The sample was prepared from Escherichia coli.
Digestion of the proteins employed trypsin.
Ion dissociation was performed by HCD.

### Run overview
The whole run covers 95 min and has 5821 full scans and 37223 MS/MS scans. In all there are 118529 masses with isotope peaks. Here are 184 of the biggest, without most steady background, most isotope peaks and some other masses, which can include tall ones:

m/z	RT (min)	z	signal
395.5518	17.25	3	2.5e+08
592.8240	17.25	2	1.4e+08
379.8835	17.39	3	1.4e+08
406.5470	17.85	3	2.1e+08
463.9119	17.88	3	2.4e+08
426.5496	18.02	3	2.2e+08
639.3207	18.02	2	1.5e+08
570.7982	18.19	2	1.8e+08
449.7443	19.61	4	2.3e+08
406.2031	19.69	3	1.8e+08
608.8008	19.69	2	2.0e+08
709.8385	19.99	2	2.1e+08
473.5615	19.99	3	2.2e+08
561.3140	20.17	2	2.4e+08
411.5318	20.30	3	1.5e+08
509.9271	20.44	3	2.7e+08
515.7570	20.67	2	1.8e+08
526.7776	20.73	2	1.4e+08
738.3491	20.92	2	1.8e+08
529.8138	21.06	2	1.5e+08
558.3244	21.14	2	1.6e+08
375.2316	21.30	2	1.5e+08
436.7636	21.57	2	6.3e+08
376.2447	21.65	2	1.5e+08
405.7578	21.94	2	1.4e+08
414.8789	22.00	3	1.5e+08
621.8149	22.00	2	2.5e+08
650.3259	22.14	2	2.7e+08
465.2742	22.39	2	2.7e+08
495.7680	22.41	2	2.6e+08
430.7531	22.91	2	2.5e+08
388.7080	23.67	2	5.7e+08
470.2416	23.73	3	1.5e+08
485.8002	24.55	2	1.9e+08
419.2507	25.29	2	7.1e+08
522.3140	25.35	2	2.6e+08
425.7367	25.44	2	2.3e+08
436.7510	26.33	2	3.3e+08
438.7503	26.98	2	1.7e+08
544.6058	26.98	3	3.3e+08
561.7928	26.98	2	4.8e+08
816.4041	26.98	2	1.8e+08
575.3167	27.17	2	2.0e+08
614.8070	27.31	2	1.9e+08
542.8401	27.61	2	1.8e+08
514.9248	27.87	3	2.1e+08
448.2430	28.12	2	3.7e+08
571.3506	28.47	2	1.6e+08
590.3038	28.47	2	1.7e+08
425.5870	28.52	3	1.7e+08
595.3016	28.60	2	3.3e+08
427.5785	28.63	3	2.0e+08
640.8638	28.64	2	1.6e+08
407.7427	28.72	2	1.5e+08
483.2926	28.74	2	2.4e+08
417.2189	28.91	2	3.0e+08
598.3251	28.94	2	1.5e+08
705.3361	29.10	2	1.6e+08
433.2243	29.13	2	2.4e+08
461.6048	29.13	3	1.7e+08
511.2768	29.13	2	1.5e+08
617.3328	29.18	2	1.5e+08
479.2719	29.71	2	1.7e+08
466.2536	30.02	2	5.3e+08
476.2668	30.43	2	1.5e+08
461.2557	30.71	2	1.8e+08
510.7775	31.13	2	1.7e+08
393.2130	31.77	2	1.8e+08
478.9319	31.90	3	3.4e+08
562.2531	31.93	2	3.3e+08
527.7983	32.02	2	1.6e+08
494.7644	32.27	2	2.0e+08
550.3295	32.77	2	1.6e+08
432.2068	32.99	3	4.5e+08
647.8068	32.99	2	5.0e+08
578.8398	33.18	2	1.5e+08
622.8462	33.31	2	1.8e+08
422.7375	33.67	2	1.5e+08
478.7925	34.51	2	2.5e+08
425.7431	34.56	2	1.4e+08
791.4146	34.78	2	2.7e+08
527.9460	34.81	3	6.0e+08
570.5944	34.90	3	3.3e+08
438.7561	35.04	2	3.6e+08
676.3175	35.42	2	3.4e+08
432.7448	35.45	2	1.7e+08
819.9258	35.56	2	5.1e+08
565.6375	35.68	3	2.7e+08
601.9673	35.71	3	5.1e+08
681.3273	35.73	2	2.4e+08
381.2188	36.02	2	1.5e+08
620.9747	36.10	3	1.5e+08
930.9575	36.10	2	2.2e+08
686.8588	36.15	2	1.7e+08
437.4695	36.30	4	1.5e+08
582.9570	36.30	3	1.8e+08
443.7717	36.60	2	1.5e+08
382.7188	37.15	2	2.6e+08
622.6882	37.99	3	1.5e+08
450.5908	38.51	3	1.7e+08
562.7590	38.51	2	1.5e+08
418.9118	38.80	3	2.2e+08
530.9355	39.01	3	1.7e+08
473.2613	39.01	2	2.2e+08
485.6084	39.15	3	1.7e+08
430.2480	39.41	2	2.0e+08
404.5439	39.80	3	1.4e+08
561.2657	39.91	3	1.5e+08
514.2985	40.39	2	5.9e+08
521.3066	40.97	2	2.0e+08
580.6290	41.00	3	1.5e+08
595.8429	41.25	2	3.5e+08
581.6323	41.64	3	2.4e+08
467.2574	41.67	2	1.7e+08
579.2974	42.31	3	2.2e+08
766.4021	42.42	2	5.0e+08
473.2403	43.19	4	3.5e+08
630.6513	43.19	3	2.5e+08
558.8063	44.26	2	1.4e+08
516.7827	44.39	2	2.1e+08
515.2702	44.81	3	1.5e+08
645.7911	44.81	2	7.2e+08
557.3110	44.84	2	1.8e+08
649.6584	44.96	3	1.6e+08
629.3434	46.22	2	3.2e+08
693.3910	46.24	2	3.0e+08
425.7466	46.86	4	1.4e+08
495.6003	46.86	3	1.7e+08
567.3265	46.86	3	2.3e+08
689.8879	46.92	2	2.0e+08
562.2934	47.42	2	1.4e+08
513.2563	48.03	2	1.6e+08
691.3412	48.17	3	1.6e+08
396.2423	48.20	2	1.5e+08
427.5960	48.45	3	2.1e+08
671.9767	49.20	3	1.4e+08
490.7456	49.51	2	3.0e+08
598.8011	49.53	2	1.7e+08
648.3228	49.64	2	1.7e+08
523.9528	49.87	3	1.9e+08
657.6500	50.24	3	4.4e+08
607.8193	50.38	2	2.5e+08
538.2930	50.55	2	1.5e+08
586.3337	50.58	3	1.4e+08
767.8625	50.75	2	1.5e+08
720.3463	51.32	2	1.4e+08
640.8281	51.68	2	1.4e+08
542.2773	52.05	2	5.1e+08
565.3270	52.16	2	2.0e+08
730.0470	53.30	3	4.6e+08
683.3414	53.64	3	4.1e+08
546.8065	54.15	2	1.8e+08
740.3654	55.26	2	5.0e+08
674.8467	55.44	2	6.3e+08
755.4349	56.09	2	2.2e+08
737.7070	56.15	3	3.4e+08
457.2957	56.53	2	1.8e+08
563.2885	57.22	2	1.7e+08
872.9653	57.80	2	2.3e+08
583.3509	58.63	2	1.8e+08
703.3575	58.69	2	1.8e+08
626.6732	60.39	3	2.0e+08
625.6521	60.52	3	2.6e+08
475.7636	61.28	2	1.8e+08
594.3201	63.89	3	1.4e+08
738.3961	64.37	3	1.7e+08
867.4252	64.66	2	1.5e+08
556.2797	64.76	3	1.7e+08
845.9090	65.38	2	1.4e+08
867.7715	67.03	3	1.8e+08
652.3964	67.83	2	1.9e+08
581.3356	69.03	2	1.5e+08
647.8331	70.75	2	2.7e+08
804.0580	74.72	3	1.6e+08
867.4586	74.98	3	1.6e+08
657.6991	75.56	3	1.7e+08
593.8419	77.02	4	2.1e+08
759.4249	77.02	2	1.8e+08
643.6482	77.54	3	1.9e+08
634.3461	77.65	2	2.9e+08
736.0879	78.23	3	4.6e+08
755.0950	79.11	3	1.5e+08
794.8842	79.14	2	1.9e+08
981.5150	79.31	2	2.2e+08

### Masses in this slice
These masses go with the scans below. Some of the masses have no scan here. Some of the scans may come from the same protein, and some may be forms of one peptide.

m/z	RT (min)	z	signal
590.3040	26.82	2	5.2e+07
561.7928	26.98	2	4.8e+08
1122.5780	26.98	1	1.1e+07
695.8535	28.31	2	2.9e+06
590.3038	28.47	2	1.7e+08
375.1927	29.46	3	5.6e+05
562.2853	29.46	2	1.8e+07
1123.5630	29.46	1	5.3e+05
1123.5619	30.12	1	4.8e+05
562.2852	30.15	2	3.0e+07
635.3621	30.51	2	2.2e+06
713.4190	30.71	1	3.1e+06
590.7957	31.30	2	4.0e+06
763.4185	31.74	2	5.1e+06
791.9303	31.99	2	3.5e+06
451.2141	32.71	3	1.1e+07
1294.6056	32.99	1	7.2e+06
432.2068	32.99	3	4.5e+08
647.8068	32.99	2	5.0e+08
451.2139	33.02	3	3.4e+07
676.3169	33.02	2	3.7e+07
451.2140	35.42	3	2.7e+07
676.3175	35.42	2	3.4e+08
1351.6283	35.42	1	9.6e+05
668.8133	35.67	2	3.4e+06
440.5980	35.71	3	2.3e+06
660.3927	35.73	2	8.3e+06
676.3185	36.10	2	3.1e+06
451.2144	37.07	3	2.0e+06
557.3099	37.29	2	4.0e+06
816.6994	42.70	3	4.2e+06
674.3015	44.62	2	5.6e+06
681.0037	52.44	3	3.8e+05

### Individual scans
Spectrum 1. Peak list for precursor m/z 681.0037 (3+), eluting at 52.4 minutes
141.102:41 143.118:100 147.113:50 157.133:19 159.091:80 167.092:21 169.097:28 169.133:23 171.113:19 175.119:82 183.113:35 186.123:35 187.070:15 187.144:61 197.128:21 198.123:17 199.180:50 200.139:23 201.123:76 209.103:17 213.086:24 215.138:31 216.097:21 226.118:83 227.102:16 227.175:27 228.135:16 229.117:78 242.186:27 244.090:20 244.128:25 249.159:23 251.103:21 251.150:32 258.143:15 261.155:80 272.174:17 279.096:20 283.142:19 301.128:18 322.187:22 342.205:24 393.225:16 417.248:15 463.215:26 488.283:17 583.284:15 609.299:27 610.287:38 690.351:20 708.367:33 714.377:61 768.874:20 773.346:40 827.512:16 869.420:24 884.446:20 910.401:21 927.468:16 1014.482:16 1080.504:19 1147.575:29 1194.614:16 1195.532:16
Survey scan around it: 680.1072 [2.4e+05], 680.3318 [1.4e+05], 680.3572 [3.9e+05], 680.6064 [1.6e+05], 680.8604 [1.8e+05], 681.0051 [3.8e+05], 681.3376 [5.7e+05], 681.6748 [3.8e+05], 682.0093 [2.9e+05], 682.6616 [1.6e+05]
Candidate: LDLYGK[Carbamidomethyl]VDGLHYFSDNK, 70%
Protein: a variant or close relative of Outer membrane porin C (ompC, Q8XE41), if the peptide is right
Ion assignments:
y1: 147.11
y2: 261.16
y4: 463.22
y5: 610.29
y6: 773.35
y7: 910.40
y9: 1080.50
y10: 1195.53
y13++: 768.87
b2: 229.12
b3: 342.21
y2-NH3: 244.13
a2: 201.12

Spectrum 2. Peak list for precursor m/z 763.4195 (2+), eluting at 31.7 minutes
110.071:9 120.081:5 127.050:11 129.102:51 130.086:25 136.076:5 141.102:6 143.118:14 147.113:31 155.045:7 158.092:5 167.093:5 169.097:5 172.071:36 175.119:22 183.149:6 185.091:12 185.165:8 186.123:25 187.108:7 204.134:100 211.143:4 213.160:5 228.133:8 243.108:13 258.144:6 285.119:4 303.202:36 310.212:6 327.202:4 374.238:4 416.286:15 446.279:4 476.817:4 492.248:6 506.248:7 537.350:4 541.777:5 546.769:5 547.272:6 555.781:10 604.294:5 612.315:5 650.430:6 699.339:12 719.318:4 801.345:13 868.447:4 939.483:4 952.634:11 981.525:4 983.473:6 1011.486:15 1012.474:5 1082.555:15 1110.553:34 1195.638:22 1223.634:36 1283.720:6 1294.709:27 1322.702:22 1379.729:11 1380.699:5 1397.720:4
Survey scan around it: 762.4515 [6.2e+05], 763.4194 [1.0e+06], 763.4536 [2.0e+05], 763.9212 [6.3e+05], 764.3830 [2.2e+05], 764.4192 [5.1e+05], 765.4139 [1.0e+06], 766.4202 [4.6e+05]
Candidate: GNASEDARPIVLVGK, 99%
Protein: Cytosol aminopeptidase (pepA, P68768)
Ion assignments:
y1: 147.11
y2: 204.13
y3: 303.20
y4: 416.29
y9: 952.63
y9++: 476.82
y12: 1283.72
b2: 172.07
b3: 243.11
b8: 801.35
b10: 1011.49
b10++: 506.25
b11: 1110.55
b11++: 555.78
b12: 1223.63
b12++: 612.32
b13: 1322.70
b14: 1379.73
y1-H2O: 129.10
y1-NH3: 130.09
y2-H2O: 186.12
y2-NH3: 187.11
b2-NH3: 155.05
b11-H2O++: 546.77
b11-NH3++: 547.27
a11: 1082.56
a12: 1195.64
a13: 1294.71
PI-CO internal: 183.15
IV-CO internal: 185.17
PI internal: 211.14
IV internal: 213.16
PIV internal: 310.21

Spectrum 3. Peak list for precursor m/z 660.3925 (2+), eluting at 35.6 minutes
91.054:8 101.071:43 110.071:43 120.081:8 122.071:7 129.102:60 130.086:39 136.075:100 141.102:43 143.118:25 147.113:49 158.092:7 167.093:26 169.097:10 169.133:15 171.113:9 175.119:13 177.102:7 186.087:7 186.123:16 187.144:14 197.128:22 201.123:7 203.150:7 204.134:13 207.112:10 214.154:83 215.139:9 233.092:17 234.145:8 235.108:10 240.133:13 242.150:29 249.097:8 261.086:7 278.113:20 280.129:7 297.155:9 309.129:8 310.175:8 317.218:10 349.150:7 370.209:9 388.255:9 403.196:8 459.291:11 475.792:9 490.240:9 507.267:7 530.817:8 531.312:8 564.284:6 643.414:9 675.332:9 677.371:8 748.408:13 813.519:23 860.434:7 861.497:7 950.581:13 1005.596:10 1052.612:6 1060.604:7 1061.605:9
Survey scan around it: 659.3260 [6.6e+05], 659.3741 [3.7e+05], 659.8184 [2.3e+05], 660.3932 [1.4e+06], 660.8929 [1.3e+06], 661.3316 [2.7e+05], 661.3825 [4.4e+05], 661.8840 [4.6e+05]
Candidate: [Carbamidomethyl]-AIQHGLAIAAGIK, 55%
Protein: Cytosol aminopeptidase (pepA, P68768), if the peptide is right
Ion assignments:
y1: 147.11
y3: 317.22
y4: 388.26
y5: 459.29
y7: 643.41
y9: 813.52
y10: 950.58
y10++: 475.79
b2: 242.15
b3: 370.21
b4: 507.27
b5: 564.28
b6: 677.37
b7: 748.41
b8: 861.50
y1-H2O: 129.10
y1-NH3: 130.09
y11-NH3: 1061.61
y11-NH3++: 531.31
b4-NH3: 490.24
a1: 101.07
a2: 214.15
GL-CO internal: 143.12
GL internal: 171.11
imm. H: 110.07

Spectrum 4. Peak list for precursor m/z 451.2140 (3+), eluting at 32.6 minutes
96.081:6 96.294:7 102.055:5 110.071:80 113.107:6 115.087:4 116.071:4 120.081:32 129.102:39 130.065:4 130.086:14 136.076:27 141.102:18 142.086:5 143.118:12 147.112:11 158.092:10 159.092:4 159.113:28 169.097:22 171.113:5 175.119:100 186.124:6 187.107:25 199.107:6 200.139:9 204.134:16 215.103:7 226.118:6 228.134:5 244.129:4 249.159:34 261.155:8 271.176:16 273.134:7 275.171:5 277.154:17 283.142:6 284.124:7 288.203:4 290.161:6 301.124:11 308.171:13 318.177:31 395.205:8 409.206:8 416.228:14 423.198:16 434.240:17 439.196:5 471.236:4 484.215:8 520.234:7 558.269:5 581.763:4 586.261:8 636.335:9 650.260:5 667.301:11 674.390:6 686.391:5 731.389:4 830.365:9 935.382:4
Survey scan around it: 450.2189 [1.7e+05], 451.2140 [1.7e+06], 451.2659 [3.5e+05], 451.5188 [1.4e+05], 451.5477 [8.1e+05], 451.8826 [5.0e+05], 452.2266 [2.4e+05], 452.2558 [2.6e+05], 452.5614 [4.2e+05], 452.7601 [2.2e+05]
Candidate: VDGLHYFSD[Carbamidomethyl]NK, 70%
Protein: a variant or close relative of Outer membrane porin C (ompC, Q8XE41), if the peptide is right
Ion assignments:
y1: 147.11
y2: 261.16
y4: 520.23
y5: 667.30
y6: 830.37
y7++: 484.22
b2: 215.10
y1-H2O: 129.10
y1-NH3: 130.09
a2: 187.11
a3: 244.13
GLH internal: 308.17
DGLH internal: 423.20
GLHY internal: 471.24
imm. H: 110.07
imm. F: 120.08
imm. Y: 136.08

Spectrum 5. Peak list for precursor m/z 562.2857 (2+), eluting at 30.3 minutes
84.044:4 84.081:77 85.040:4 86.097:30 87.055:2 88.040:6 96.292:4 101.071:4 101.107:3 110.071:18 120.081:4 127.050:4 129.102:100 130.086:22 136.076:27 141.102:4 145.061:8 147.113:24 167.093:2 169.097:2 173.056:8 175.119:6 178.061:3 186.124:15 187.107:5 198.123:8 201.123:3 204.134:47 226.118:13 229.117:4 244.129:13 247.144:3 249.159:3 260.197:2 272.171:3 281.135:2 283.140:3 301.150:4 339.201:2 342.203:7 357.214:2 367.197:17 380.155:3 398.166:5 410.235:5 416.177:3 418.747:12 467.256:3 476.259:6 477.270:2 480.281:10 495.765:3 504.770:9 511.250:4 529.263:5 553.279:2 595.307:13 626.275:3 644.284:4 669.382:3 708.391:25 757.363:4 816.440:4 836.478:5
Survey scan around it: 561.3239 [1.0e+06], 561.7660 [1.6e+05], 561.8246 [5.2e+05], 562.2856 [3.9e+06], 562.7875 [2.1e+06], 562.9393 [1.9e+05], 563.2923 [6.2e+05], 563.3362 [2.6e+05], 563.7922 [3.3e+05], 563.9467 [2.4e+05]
Candidate: DGN[Deamidated]KLDLYGK, 99%
Protein: Outer membrane porin C (ompC, Q8XE41) (or a close relative)
Ion assignments:
y1: 147.11
y2: 204.13
y3: 367.20
y4: 480.28
y5: 595.31
y6: 708.39
y7++: 418.75
y8++: 476.26
y9++: 504.77
b2: 173.06
b4: 416.18
b5: 529.26
b6: 644.28
y1-H2O: 129.10
y1-NH3: 130.09
y2-H2O: 186.12
y2-NH3: 187.11
y7-NH3++: 410.24
y8-H2O++: 467.26
y9-H2O++: 495.77
b4-H2O: 398.17
b5-H2O: 511.25
b6-H2O: 626.28
a1: 88.04
a2: 145.06
prec-H2O++: 553.28
LD-CO internal: 201.12
LD internal: 229.12
N[Deamidated]K internal: 244.13
GN[Deamidated]K internal: 301.15
LDL internal: 342.20
N[Deamidated]KL internal: 357.21
imm. K-NH3: 84.08
imm. L/I: 86.10
imm. K: 101.11
imm. Y: 136.08

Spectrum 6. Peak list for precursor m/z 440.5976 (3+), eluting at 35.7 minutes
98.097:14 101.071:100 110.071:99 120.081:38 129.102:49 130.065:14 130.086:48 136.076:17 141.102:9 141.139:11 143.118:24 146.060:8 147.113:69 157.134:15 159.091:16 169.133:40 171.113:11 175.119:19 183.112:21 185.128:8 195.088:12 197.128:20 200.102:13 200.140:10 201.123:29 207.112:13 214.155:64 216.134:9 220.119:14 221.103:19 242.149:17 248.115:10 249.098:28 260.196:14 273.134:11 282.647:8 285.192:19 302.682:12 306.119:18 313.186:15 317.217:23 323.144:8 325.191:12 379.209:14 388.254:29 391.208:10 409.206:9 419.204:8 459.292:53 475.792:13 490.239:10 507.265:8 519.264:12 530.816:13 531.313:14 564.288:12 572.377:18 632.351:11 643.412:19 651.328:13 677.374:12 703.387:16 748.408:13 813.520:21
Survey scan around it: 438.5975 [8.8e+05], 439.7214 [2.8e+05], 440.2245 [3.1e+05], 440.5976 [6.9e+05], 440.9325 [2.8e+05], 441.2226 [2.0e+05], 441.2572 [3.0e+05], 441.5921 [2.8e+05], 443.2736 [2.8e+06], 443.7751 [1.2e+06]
Candidate: [Carbamidomethyl]-AIQHGLAIAAGIK, 65%; alternatively AIQH[Carbamidomethyl]GLAIAAGIK, 5%
These differ only in where the modification sits.
Protein: Cytosol aminopeptidase (pepA, P68768), if the peptide is right
Ion assignments (best match):
y1: 147.11
y2: 260.20
y3: 317.22
y4: 388.25
y5: 459.29
y6: 572.38
y7: 643.41
y9: 813.52
y10++: 475.79
b2: 242.15
b4: 507.27
b5: 564.29
b5++: 282.65
b6: 677.37
b7: 748.41
y1-H2O: 129.10
y1-NH3: 130.09
y11-NH3++: 531.31
b4-NH3: 490.24
a1: 101.07
a2: 214.16
GL-CO internal: 143.12
LA-CO internal: 157.13
GL internal: 171.11
LA internal: 185.13
HG internal: 195.09
AAG internal: 200.10
IAAG internal: 313.19
QHG internal: 323.14
IQH internal: 379.21
imm. H: 110.07

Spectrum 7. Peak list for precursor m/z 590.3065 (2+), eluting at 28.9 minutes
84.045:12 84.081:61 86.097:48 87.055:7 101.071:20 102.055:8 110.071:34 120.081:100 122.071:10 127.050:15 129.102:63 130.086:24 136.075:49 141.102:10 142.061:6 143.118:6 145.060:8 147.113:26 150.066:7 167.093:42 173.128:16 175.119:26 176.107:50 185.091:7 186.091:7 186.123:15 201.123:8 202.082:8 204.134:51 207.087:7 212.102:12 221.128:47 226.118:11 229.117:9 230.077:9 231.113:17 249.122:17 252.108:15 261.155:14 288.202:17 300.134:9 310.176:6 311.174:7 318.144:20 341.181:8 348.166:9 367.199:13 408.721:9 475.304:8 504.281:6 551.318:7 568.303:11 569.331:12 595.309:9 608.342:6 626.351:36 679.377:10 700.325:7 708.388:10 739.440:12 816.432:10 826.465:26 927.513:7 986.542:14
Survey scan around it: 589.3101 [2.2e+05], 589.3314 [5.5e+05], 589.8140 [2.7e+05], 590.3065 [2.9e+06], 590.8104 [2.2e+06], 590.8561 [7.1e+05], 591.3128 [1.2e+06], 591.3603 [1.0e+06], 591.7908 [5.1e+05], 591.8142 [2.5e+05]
Compared with scan 5, this peptide measures about 56.04 Da heavier. Shared peaks include scan 5's y1, y2, y3, y5 and y6. Shifted by that mass, divided by the ion's charge: scan 5's b6 to 700.33, y8++ to 504.28 (y9++ here).
Candidate: [Carbamidomethyl]-DGNKLDLYGK, 75%; alternatively D[Carbamidomethyl]GNKLDLYGK, 10%
These differ only in where the modification sits.
Protein: Outer membrane porin C (ompC, Q8XE41) (or a close relative)
Ion assignments (best match):
y1: 147.11
y2: 204.13
y3: 367.20
y5: 595.31
y6: 708.39
y9++: 504.28
b2: 230.08
b6: 700.33
y1-H2O: 129.10
y1-NH3: 130.09
y2-H2O: 186.12
a1: 145.06
a2: 202.08
imm. K-NH3: 84.08
imm. L/I: 86.10
imm. N: 87.06
imm. Y: 136.08

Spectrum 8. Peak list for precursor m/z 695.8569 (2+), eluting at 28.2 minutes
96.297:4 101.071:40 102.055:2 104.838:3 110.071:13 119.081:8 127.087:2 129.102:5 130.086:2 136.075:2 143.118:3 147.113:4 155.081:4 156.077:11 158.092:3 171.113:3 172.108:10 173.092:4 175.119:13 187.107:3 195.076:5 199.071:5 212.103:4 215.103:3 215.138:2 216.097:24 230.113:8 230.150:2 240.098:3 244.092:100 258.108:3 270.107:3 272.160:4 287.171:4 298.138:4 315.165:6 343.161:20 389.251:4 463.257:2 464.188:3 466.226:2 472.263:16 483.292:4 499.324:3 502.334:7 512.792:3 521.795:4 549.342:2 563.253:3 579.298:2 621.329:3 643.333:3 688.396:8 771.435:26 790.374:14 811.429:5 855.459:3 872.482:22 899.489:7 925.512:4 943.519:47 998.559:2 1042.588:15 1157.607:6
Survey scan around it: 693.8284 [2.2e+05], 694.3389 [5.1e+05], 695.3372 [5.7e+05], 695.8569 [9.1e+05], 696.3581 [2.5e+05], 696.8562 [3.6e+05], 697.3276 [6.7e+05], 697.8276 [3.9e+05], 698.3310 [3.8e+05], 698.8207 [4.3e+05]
Candidate: not identified

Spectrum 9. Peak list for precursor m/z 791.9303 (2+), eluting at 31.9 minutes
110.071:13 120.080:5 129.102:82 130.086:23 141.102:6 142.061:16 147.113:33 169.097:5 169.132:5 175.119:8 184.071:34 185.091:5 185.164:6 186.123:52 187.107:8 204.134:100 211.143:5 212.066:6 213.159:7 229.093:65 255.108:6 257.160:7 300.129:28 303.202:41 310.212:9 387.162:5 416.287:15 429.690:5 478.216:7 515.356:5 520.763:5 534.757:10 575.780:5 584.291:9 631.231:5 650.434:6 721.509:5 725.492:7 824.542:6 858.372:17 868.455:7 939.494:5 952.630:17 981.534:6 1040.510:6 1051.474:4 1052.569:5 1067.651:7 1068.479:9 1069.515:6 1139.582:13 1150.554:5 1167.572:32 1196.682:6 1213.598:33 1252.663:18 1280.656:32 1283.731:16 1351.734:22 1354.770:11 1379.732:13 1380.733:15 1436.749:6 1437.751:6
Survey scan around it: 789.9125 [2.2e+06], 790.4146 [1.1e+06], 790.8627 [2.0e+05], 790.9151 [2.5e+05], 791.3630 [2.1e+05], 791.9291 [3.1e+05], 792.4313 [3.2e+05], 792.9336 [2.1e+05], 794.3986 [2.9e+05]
Against scan 2, the neutral mass is about 57.02 Da heavier. Recurring here: that scan's y1, y2, y3, y4, y9 and y12. Moved by the same mass, divided by the ion's charge: that scan's b2 to 229.09, b3 to 300.13, b8 to 858.37, b10++ to 534.76, b11 to 1167.57.
Candidate: [Carbamidomethyl]-GNASEDARPIVLVGK, 65%
Protein: Cytosol aminopeptidase (pepA, P68768), if the peptide is right
Ion assignments:
y1: 147.11
y2: 204.13
y3: 303.20
y4: 416.29
y5: 515.36
y7: 725.49
y9: 952.63
y10: 1067.65
y12: 1283.73
y13: 1354.77
b2: 229.09
b3: 300.13
b4: 387.16
b6: 631.23
b8: 858.37
b8++: 429.69
b9++: 478.22
b10++: 534.76
b11: 1167.57
b11++: 584.29
b12: 1280.66
b13: 1379.73
b14: 1436.75
y1-H2O: 129.10
y1-NH3: 130.09
y2-H2O: 186.12
y2-NH3: 187.11
b2-NH3: 212.07
b10-NH3: 1051.47
b11-NH3: 1150.55
b11-NH3++: 575.78
a11: 1139.58
a12: 1252.66
a13: 1351.73
IV-CO internal: 185.16
PI internal: 211.14
IV internal: 213.16
PIV internal: 310.21
b13 isotope: 1380.73
b14 isotope: 1437.75

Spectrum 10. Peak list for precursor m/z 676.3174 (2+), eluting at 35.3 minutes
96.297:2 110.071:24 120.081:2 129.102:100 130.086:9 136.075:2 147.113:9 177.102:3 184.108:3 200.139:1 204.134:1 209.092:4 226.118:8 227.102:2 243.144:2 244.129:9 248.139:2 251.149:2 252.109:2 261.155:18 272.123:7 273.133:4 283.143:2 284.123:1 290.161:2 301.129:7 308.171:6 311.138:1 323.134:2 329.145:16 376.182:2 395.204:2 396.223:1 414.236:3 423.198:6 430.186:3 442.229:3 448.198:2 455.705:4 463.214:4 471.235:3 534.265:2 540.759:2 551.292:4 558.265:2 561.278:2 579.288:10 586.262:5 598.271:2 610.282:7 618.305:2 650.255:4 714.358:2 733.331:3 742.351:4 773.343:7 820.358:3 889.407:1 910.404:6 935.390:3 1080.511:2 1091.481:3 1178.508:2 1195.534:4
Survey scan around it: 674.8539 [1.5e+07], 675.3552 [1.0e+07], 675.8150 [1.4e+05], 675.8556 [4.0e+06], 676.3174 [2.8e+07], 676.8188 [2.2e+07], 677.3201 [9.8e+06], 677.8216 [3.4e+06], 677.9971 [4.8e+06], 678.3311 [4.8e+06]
Candidate: [Carbamidomethyl]-VDGLHYFSDNK, 90%
Protein: a variant or close relative of Outer membrane porin C (ompC, Q8XE41)
Ion assignments:
y1: 147.11
y2: 261.16
y3: 376.18
y4: 463.21
y5: 610.28
y6: 773.34
y7: 910.40
y7++: 455.71
y9: 1080.51
y9++: 540.76
y10: 1195.53
y10++: 598.27
b2: 272.12
b3: 329.15
b4: 442.23
b5: 579.29
b6: 742.35
b9: 1091.48
y1-NH3: 130.09
y2-H2O: 243.14
y10-NH3: 1178.51
b3-H2O: 311.14
b5-H2O: 561.28
a1: 129.10
a2: 244.13
a4: 414.24
a5: 551.29
a6: 714.36
LH internal: 251.15
HY-CO internal: 273.13
HY internal: 301.13
GLH internal: 308.17
DGLH internal: 423.20
HYF internal: 448.20
GLHY internal: 471.24
imm. H: 110.07
imm. F: 120.08
imm. Y: 136.08

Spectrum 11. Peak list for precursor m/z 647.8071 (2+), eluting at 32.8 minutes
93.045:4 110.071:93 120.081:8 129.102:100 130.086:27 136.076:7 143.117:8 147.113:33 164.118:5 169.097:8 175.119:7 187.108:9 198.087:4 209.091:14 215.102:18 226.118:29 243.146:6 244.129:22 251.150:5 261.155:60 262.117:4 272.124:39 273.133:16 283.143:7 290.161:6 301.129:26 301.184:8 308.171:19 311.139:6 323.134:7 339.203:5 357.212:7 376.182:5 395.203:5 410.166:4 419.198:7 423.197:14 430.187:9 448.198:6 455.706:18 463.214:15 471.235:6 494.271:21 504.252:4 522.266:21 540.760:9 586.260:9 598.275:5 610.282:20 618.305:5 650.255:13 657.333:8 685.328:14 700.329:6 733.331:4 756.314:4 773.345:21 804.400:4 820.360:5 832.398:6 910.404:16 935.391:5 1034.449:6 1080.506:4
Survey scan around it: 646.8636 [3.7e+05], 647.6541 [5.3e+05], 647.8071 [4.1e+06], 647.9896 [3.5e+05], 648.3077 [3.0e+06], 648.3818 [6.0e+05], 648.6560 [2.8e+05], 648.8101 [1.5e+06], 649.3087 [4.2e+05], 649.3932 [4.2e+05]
Compared with scan 10, this peptide measures about 57.02 Da lighter. Shared peaks include that scan's y4, y5, y6, y7, y7++, y9, y9++ and y10++. Shifted by that mass: that scan's b2 to 215.10, b3 to 272.12, b5 to 522.27, b6 to 685.33, b9 to 1034.45.
Candidate: VDGLHYFSDNK, 99%
Protein: a variant or close relative of Outer membrane porin C (ompC, Q8XE41)
Ion assignments:
y1: 147.11
y2: 261.16
y3: 376.18
y4: 463.21
y5: 610.28
y6: 773.35
y7: 910.40
y7++: 455.71
y9: 1080.51
y9++: 540.76
y10++: 598.28
b2: 215.10
b3: 272.12
b5: 522.27
b6: 685.33
b7: 832.40
b9: 1034.45
y1-H2O: 129.10
y1-NH3: 130.09
y2-H2O: 243.15
y6-NH3: 756.31
b5-H2O: 504.25
a2: 187.11
a3: 244.13
a5: 494.27
a6: 657.33
a7: 804.40
LH internal: 251.15
HY-CO internal: 273.13
YF-CO internal: 283.14
HY internal: 301.13
GLH internal: 308.17
YF internal: 311.14
DGLH internal: 423.20
HYF internal: 448.20
GLHY internal: 471.24
imm. H: 110.07
imm. F: 120.08
imm. Y: 136.08

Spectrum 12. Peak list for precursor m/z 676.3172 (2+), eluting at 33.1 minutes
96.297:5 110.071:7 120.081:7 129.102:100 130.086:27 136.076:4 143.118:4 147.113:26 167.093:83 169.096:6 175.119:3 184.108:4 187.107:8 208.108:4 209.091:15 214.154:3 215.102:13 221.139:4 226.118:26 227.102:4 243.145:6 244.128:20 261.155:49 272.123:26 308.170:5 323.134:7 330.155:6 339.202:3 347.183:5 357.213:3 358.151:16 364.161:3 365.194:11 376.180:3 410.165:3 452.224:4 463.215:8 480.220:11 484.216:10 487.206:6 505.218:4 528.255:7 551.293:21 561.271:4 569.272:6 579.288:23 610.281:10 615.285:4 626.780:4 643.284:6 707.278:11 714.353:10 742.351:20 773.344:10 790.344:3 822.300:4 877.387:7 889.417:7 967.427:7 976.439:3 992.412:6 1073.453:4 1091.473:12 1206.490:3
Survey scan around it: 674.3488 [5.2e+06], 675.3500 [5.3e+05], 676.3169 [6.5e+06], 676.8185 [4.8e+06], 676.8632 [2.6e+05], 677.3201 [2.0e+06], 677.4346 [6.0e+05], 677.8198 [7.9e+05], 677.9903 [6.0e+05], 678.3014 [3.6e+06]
Same precursor as scan 10, but 2 min earlier. A modification may sit on another residue here, which would move the fragments between the two sites. Recurring here: scan 10's b6, b9, y1, y2, y3, y4, y5 and y6.
Candidate: VDGLH[Carbamidomethyl]YFSDNK, 90%
Protein: a variant or close relative of Outer membrane porin C (ompC, Q8XE41)
Ion assignments:
y1: 147.11
y2: 261.16
y3: 376.18
y4: 463.22
y5: 610.28
y6: 773.34
y7: 967.43
y7++: 484.22
y9++: 569.27
y10++: 626.78
b2: 215.10
b3: 272.12
b5: 579.29
b6: 742.35
b7: 889.42
b8: 976.44
b9: 1091.47
y1-H2O: 129.10
y1-NH3: 130.09
y2-H2O: 243.15
b5-H2O: 561.27
a2: 187.11
a3: 244.13
a5: 551.29
a6: 714.35
LH[Carbamidomethyl] internal: 308.17
H[Carbamidomethyl]Y-CO internal: 330.16
H[Carbamidomethyl]Y internal: 358.15
GLH[Carbamidomethyl] internal: 365.19
DGLH[Carbamidomethyl] internal: 480.22
H[Carbamidomethyl]YF internal: 505.22
GLH[Carbamidomethyl]Y internal: 528.26
imm. H: 110.07
imm. F: 120.08
imm. Y: 136.08

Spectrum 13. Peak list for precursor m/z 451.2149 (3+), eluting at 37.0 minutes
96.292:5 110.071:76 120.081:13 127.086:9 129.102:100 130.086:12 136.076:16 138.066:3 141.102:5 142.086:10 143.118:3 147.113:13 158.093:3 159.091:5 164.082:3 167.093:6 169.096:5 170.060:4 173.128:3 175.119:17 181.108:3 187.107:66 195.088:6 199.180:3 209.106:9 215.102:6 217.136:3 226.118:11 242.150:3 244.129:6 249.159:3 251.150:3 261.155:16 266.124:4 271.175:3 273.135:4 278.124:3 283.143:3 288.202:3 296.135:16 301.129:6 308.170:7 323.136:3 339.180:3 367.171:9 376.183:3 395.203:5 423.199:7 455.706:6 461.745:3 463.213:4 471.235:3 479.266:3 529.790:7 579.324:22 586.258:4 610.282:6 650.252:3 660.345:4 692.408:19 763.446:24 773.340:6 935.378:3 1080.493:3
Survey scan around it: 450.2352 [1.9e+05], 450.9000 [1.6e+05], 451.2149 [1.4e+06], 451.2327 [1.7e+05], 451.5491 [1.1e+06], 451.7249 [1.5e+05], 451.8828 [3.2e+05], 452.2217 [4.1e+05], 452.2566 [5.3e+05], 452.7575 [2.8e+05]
Candidate: no peptide assigned

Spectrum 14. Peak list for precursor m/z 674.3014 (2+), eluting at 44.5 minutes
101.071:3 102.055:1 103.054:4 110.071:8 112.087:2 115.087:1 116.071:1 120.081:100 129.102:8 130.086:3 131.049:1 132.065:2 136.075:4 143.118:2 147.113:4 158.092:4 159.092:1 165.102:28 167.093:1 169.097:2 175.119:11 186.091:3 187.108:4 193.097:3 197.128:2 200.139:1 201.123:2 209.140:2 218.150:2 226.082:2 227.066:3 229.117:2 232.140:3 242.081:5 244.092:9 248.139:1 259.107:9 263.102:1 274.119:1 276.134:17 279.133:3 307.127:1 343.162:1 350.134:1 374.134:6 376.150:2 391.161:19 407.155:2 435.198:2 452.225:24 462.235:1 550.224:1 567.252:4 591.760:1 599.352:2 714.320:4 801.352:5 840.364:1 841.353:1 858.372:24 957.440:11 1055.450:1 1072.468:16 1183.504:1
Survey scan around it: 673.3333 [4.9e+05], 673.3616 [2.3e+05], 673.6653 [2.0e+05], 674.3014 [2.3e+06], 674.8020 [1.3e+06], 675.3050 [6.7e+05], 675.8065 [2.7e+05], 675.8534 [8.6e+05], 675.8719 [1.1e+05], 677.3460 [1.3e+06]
Candidate: unidentified

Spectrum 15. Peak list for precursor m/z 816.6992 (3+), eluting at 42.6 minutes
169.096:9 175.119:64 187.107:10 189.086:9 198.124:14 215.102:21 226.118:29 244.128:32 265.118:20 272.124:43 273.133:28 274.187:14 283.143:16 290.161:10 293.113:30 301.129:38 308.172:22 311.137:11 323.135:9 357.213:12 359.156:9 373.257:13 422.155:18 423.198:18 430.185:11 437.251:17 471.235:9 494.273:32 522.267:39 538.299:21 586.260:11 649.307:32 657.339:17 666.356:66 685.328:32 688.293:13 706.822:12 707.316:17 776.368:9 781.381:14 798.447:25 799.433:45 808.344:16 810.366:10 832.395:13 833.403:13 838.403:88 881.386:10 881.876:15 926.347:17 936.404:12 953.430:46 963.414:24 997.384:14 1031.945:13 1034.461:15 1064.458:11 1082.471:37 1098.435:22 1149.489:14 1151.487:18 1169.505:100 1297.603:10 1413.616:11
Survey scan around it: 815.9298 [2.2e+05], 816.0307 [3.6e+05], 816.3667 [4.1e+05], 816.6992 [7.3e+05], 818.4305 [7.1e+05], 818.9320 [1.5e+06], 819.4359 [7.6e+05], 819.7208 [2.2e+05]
Candidate: VDGLHYFSDDKSVDGDQTYMR, 90%
Protein: Outer membrane porin C (ompC, Q8XE41)
Ion assignments:
y1: 175.12
y10++: 586.26
b2: 215.10
b3: 272.12
b5: 522.27
b6: 685.33
b7: 832.40
b9: 1034.46
b10: 1149.49
a2: 187.11
a3: 244.13
a5: 494.27
a6: 657.34
GLH internal: 308.17
DDK internal: 359.16
DGLH internal: 423.20
GLHY internal: 471.24
b7 isotope: 833.40

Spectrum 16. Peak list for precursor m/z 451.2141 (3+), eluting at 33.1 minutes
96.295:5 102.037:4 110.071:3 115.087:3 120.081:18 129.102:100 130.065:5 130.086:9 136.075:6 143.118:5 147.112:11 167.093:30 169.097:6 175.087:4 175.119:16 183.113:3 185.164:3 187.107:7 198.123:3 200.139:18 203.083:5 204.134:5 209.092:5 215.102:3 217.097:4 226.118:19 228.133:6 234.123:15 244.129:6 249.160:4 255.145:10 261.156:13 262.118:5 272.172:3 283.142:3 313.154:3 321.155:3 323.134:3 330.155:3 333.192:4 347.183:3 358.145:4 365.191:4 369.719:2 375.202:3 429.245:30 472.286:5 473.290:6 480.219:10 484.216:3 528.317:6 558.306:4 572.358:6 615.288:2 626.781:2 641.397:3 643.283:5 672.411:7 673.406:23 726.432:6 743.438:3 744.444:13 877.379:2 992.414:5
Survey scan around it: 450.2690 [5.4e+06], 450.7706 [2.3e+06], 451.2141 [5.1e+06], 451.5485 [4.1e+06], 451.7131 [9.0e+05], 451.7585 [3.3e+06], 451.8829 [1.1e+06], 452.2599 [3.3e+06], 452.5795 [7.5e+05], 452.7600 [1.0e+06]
Same neutral mass as scan 12, at another charge and at about the same time. Recurring here: that scan's b2, y1, y2, y7++ and y10++.
Candidate: VDGLH[Carbamidomethyl]YFSDNK, 65%; alternatively VDGLHYFSD[Carbamidomethyl]NK, 5%
These differ only in where the modification sits.
Protein: a variant or close relative of Outer membrane porin C (ompC, Q8XE41), if the peptide is right
Ion assignments (best match):
y1: 147.11
y2: 261.16
y7++: 484.22
y10++: 626.78
b2: 215.10
y1-H2O: 129.10
y1-NH3: 130.09
a2: 187.11
a3: 244.13
imm. H: 110.07
imm. F: 120.08
imm. Y: 136.08

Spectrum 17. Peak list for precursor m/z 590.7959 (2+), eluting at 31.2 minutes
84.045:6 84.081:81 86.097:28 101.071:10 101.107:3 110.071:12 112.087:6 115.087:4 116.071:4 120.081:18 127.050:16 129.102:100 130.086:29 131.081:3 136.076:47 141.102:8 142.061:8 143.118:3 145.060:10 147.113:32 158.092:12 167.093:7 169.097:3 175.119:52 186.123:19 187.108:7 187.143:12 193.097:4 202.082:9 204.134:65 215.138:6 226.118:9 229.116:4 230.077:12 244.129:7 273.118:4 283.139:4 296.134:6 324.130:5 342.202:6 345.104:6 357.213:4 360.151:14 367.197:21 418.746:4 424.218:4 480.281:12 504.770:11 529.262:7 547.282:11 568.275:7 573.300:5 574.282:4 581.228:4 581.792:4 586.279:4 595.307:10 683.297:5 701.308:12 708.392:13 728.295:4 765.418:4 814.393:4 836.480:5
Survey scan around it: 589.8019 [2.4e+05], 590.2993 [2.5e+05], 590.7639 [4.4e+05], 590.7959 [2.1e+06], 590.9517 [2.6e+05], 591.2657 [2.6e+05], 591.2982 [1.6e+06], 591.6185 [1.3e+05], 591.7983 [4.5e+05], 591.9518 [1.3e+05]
Candidate: no reliable match

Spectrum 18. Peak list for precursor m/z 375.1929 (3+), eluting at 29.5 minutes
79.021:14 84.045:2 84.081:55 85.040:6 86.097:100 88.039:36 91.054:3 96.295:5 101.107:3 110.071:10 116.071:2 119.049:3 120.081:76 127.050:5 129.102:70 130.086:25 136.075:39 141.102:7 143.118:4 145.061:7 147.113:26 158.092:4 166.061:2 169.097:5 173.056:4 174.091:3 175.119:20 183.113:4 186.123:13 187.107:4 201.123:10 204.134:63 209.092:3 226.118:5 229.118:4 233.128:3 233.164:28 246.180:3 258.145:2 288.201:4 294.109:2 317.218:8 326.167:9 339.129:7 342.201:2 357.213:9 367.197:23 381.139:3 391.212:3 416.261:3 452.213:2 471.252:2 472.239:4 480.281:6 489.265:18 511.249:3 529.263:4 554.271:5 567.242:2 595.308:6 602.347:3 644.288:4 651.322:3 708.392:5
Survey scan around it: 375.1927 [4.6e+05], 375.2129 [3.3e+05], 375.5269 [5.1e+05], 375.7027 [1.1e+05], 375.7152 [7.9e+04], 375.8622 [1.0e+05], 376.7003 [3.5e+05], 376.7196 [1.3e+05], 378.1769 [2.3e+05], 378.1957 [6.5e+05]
Same neutral mass as scan 5, at another charge. Shared peaks include that scan's b5, b6, y1, y2, y3, y4, y5 and y6.
Candidate: DGN[Deamidated]KLDLYGK, 98%
Protein: Outer membrane porin C (ompC, Q8XE41) (or a close relative)
Ion assignments:
y1: 147.11
y2: 204.13
y3: 367.20
y4: 480.28
y5: 595.31
y6: 708.39
b2: 173.06
b5: 529.26
b6: 644.29
y1-H2O: 129.10
y1-NH3: 130.09
y2-H2O: 186.12
y2-NH3: 187.11
b5-H2O: 511.25
b8-NH3++: 452.21
a1: 88.04
a2: 145.06
LD-CO internal: 201.12
LD internal: 229.12
LDL internal: 342.20
N[Deamidated]KL internal: 357.21
N[Deamidated]KLD internal: 472.24
imm. K-NH3: 84.08
imm. L/I: 86.10
imm. K: 101.11
imm. Y: 136.08

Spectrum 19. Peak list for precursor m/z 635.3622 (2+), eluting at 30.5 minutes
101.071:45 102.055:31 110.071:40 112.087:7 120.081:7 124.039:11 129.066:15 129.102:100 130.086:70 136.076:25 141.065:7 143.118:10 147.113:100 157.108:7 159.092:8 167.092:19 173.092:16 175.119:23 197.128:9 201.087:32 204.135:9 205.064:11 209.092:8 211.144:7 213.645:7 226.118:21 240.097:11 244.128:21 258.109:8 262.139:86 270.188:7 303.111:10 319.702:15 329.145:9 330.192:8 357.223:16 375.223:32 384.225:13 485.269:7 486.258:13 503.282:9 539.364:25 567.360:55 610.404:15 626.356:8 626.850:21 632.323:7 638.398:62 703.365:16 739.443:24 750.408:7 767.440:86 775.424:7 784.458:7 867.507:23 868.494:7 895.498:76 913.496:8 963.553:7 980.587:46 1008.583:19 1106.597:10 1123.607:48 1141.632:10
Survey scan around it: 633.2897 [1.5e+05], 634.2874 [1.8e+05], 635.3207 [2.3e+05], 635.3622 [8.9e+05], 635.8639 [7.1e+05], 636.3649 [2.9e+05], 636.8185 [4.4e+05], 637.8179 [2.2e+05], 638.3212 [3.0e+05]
Candidate: RLSPIAEQLDK, 99%
Protein: Cytosol aminopeptidase (pepA, P68768)
Ion assignments:
y1: 147.11
y2: 262.14
y3: 375.22
y4: 503.28
y5: 632.32
y6: 703.37
y8: 913.50
b3: 357.22
b5: 567.36
b6: 638.40
b6++: 319.70
b7: 767.44
b7++: 384.23
b8: 895.50
b9: 1008.58
b10: 1123.61
y1-H2O: 129.10
y1-NH3: 130.09
y2-H2O: 244.13
y4-H2O: 485.27
y4-NH3: 486.26
b7-NH3: 750.41
a5: 539.36
a6: 610.40
a7: 739.44
a8: 867.51
a9: 980.59
prec-H2O++: 626.36
prec-NH3++: 626.85
AE-CO internal: 173.09
AE internal: 201.09
PI internal: 211.14
EQ-H2O internal: 240.10
EQ internal: 258.11
AEQ internal: 329.15
imm. Q: 101.07
imm. E: 102.06
imm. R-NH3: 112.09

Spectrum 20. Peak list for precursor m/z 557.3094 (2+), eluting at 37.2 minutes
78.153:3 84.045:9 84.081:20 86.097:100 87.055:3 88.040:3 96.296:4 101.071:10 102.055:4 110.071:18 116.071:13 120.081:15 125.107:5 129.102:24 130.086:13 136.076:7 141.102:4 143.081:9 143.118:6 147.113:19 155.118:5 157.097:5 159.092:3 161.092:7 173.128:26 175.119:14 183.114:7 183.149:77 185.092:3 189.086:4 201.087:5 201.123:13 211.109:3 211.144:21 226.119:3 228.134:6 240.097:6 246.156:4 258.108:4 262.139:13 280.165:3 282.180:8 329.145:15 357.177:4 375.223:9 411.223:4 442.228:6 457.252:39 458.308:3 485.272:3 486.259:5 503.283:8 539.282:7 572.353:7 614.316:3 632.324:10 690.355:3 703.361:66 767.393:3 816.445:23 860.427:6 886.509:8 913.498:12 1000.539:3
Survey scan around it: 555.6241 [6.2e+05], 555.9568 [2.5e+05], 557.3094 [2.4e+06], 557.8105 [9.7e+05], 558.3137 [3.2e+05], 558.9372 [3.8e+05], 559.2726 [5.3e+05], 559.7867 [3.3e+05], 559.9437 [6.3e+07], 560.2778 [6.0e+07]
Against scan 19, the neutral mass is about 156.11 Da lighter. Shared peaks include scan 19's y1, y2, y3, y4, y5, y6 and y8. Shifted by that mass: scan 19's b3 to 201.12 (b2 here).
Candidate: LSPIAEQLDK, 99%
Protein: Cytosol aminopeptidase (pepA, P68768)
Ion assignments:
y1: 147.11
y2: 262.14
y3: 375.22
y4: 503.28
y5: 632.32
y6: 703.36
y7: 816.45
y8: 913.50
y8++: 457.25
y9: 1000.54
b2: 201.12
y1-H2O: 129.10
y1-NH3: 130.09
y4-H2O: 485.27
y4-NH3: 486.26
y5-H2O: 614.32
b2-H2O: 183.11
b3-H2O: 280.17
a2: 173.13
SP-CO internal: 157.10
PI-CO internal: 183.15
SP internal: 185.09
AE internal: 201.09
PI internal: 211.14
EQ-H2O internal: 240.10
EQ internal: 258.11
PIA internal: 282.18
AEQ internal: 329.15
QLD internal: 357.18
PIAE internal: 411.22
IAEQ internal: 442.23
PIAEQ internal: 539.28
imm. E-H2O: 84.05
imm. K-NH3: 84.08
imm. L/I: 86.10
imm. D: 88.04
imm. Q: 101.07
imm. E: 102.06

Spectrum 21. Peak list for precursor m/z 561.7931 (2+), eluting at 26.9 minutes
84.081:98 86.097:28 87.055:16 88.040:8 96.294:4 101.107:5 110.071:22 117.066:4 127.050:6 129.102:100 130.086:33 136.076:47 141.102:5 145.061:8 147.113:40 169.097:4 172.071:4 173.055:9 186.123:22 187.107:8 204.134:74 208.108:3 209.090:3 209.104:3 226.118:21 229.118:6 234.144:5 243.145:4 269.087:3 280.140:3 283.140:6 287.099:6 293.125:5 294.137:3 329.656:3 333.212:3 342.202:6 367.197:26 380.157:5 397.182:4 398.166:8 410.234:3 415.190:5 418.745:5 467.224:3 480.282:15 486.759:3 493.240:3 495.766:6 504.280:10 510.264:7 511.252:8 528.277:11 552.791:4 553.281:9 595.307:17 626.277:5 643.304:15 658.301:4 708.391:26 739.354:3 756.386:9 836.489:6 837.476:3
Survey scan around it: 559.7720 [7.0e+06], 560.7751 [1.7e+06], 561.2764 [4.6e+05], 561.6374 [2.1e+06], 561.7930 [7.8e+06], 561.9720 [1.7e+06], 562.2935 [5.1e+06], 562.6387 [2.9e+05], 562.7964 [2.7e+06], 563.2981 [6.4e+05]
Against scan 5, this peptide measures about 0.99 Da lighter. Shared peaks include that scan's b2, y1, y2, y3, y4, y5, y6 and y7++. Moved by the same mass, divided by the ion's charge: that scan's b4 to 415.19, b5 to 528.28, b6 to 643.30, y9++ to 504.28.
Candidate: DGNKLDLYGK, 99%
Protein: Outer membrane porin C (ompC, Q8XE41) (or a close relative)
Ion assignments:
y1: 147.11
y2: 204.13
y3: 367.20
y4: 480.28
y5: 595.31
y6: 708.39
y7: 836.49
y7++: 418.75
y9++: 504.28
b2: 173.06
b3: 287.10
b4: 415.19
b5: 528.28
b6: 643.30
b7: 756.39
y1-H2O: 129.10
y1-NH3: 130.09
y2-H2O: 186.12
y2-NH3: 187.11
y7-NH3++: 410.23
y9-NH3++: 495.77
b3-H2O: 269.09
b4-H2O: 397.18
b4-NH3: 398.17
b5-H2O: 510.26
b5-NH3: 511.25
b6-NH3: 626.28
a1: 88.04
a2: 145.06
prec-H2O++: 552.79
prec-NH3++: 553.28
GN internal: 172.07
LD internal: 229.12
NK internal: 243.15
LDL internal: 342.20
imm. K-NH3: 84.08
imm. L/I: 86.10
imm. N: 87.06
imm. K: 101.11
imm. Y: 136.08

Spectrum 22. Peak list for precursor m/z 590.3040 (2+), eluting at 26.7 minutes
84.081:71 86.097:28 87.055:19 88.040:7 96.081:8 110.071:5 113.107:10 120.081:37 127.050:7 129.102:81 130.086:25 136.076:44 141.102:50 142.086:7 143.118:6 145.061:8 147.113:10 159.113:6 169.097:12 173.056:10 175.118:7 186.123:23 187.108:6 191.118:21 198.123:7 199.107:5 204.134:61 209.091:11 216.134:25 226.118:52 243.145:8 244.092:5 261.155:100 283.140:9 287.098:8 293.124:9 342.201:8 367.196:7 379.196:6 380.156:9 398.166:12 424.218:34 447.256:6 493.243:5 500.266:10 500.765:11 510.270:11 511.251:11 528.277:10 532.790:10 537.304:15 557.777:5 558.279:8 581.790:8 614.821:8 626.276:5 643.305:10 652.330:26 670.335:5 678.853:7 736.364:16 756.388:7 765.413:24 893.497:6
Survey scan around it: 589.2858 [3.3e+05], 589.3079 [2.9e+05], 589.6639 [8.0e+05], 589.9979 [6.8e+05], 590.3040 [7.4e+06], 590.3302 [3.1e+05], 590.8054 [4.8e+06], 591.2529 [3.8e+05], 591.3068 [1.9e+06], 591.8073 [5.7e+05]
Candidate: no peptide assigned

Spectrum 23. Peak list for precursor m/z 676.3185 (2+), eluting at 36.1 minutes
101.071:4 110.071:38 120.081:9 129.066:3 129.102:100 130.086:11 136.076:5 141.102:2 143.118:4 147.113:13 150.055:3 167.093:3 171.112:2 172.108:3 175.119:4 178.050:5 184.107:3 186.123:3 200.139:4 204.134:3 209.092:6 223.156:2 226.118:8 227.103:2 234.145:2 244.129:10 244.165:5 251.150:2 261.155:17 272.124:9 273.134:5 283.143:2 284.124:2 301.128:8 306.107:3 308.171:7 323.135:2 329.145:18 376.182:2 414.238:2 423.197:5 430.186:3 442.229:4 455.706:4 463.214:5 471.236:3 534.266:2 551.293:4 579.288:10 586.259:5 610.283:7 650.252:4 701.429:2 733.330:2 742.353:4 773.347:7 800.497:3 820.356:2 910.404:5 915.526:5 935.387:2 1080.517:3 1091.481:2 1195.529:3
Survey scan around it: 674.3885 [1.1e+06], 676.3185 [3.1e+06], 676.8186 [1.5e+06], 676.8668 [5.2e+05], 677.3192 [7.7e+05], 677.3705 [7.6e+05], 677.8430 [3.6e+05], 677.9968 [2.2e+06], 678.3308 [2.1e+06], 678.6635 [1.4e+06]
Same precursor as scan 10. The peaks in common include scan 10's y3, y4, y5, y6, y7, y7++, y9 and y10.
Candidate: [Carbamidomethyl]-VDGLHYFSDNK, 90%
Protein: a variant or close relative of Outer membrane porin C (ompC, Q8XE41)
Ion assignments:
y1: 147.11
y2: 261.16
y3: 376.18
y4: 463.21
y5: 610.28
y6: 773.35
y7: 910.40
y7++: 455.71
y9: 1080.52
y10: 1195.53
b2: 272.12
b3: 329.15
b4: 442.23
b5: 579.29
b6: 742.35
b9: 1091.48
y1-NH3: 130.09
a1: 129.10
a2: 244.13
a5: 551.29
GL-CO internal: 143.12
GL internal: 171.11
LH-CO internal: 223.16
LH internal: 251.15
HY-CO internal: 273.13
HY internal: 301.13
GLH internal: 308.17
DGLH internal: 423.20
GLHY internal: 471.24
imm. H: 110.07
imm. F: 120.08
imm. Y: 136.08

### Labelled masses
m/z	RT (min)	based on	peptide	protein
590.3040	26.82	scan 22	unknown	-
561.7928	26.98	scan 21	DGNKLDLYGK	ompC (or a close relative)
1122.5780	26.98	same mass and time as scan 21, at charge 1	DGNKLDLYGK	ompC (or a close relative)
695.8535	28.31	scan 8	unknown	-
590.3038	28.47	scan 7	[Carbamidomethyl]-DGNKLDLYGK (site uncertain)	ompC (or a close relative)
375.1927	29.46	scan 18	DGN[Deamidated]KLDLYGK	ompC (or a close relative)
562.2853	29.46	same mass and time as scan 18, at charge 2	DGN[Deamidated]KLDLYGK	ompC (or a close relative)
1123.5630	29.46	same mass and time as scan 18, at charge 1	DGN[Deamidated]KLDLYGK	ompC (or a close relative)
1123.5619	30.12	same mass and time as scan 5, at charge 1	DGN[Deamidated]KLDLYGK	ompC (or a close relative)
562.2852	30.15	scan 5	DGN[Deamidated]KLDLYGK	ompC (or a close relative)
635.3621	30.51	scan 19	RLSPIAEQLDK	pepA
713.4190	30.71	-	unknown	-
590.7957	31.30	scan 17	unknown	-
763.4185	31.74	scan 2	GNASEDARPIVLVGK	pepA
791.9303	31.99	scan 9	[Carbamidomethyl]-GNASEDARPIVLVGK (uncertain)	pepA, if the peptide is right
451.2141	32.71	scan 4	VDGLHYFSD[Carbamidomethyl]NK (uncertain)	a variant or close relative of ompC, if the peptide is right
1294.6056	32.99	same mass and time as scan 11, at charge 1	VDGLHYFSDNK	a variant or close relative of ompC
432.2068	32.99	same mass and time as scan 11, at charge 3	VDGLHYFSDNK	a variant or close relative of ompC
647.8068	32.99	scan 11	VDGLHYFSDNK	a variant or close relative of ompC
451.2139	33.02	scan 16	VDGLH[Carbamidomethyl]YFSDNK (uncertain)	a variant or close relative of ompC, if the peptide is right
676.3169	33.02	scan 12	VDGLH[Carbamidomethyl]YFSDNK	a variant or close relative of ompC
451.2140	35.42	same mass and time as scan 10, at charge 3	[Carbamidomethyl]-VDGLHYFSDNK	a variant or close relative of ompC
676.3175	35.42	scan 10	[Carbamidomethyl]-VDGLHYFSDNK	a variant or close relative of ompC
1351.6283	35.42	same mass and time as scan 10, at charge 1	[Carbamidomethyl]-VDGLHYFSDNK	a variant or close relative of ompC
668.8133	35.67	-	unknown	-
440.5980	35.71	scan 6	[Carbamidomethyl]-AIQHGLAIAAGIK (uncertain)	pepA, if the peptide is right
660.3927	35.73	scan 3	[Carbamidomethyl]-AIQHGLAIAAGIK (uncertain)	pepA, if the peptide is right
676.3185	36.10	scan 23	[Carbamidomethyl]-VDGLHYFSDNK	a variant or close relative of ompC
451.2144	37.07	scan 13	unknown	-
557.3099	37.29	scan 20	LSPIAEQLDK	pepA
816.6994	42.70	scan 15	VDGLHYFSDDKSVDGDQTYMR	ompC
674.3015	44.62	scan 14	unknown	-
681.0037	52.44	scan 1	LDLYGK[Carbamidomethyl]VDGLHYFSDNK (uncertain)	a variant or close relative of ompC, if the peptide is right

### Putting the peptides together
- Scans 2, 19 and 20: 3 peptides of Cytosol aminopeptidase (pepA, P68768). These scans cover residues 27-37 and 256-270 of its 503 residues. Scans 3, 6 and 9 may belong here too.
- Scans 5, 7, 10, 11, 12, 15, 18, 21 and 23: 3 peptides of Outer membrane porin C (ompC, Q8XE41) or of its close relatives. Scans 1, 4 and 16 may belong here too.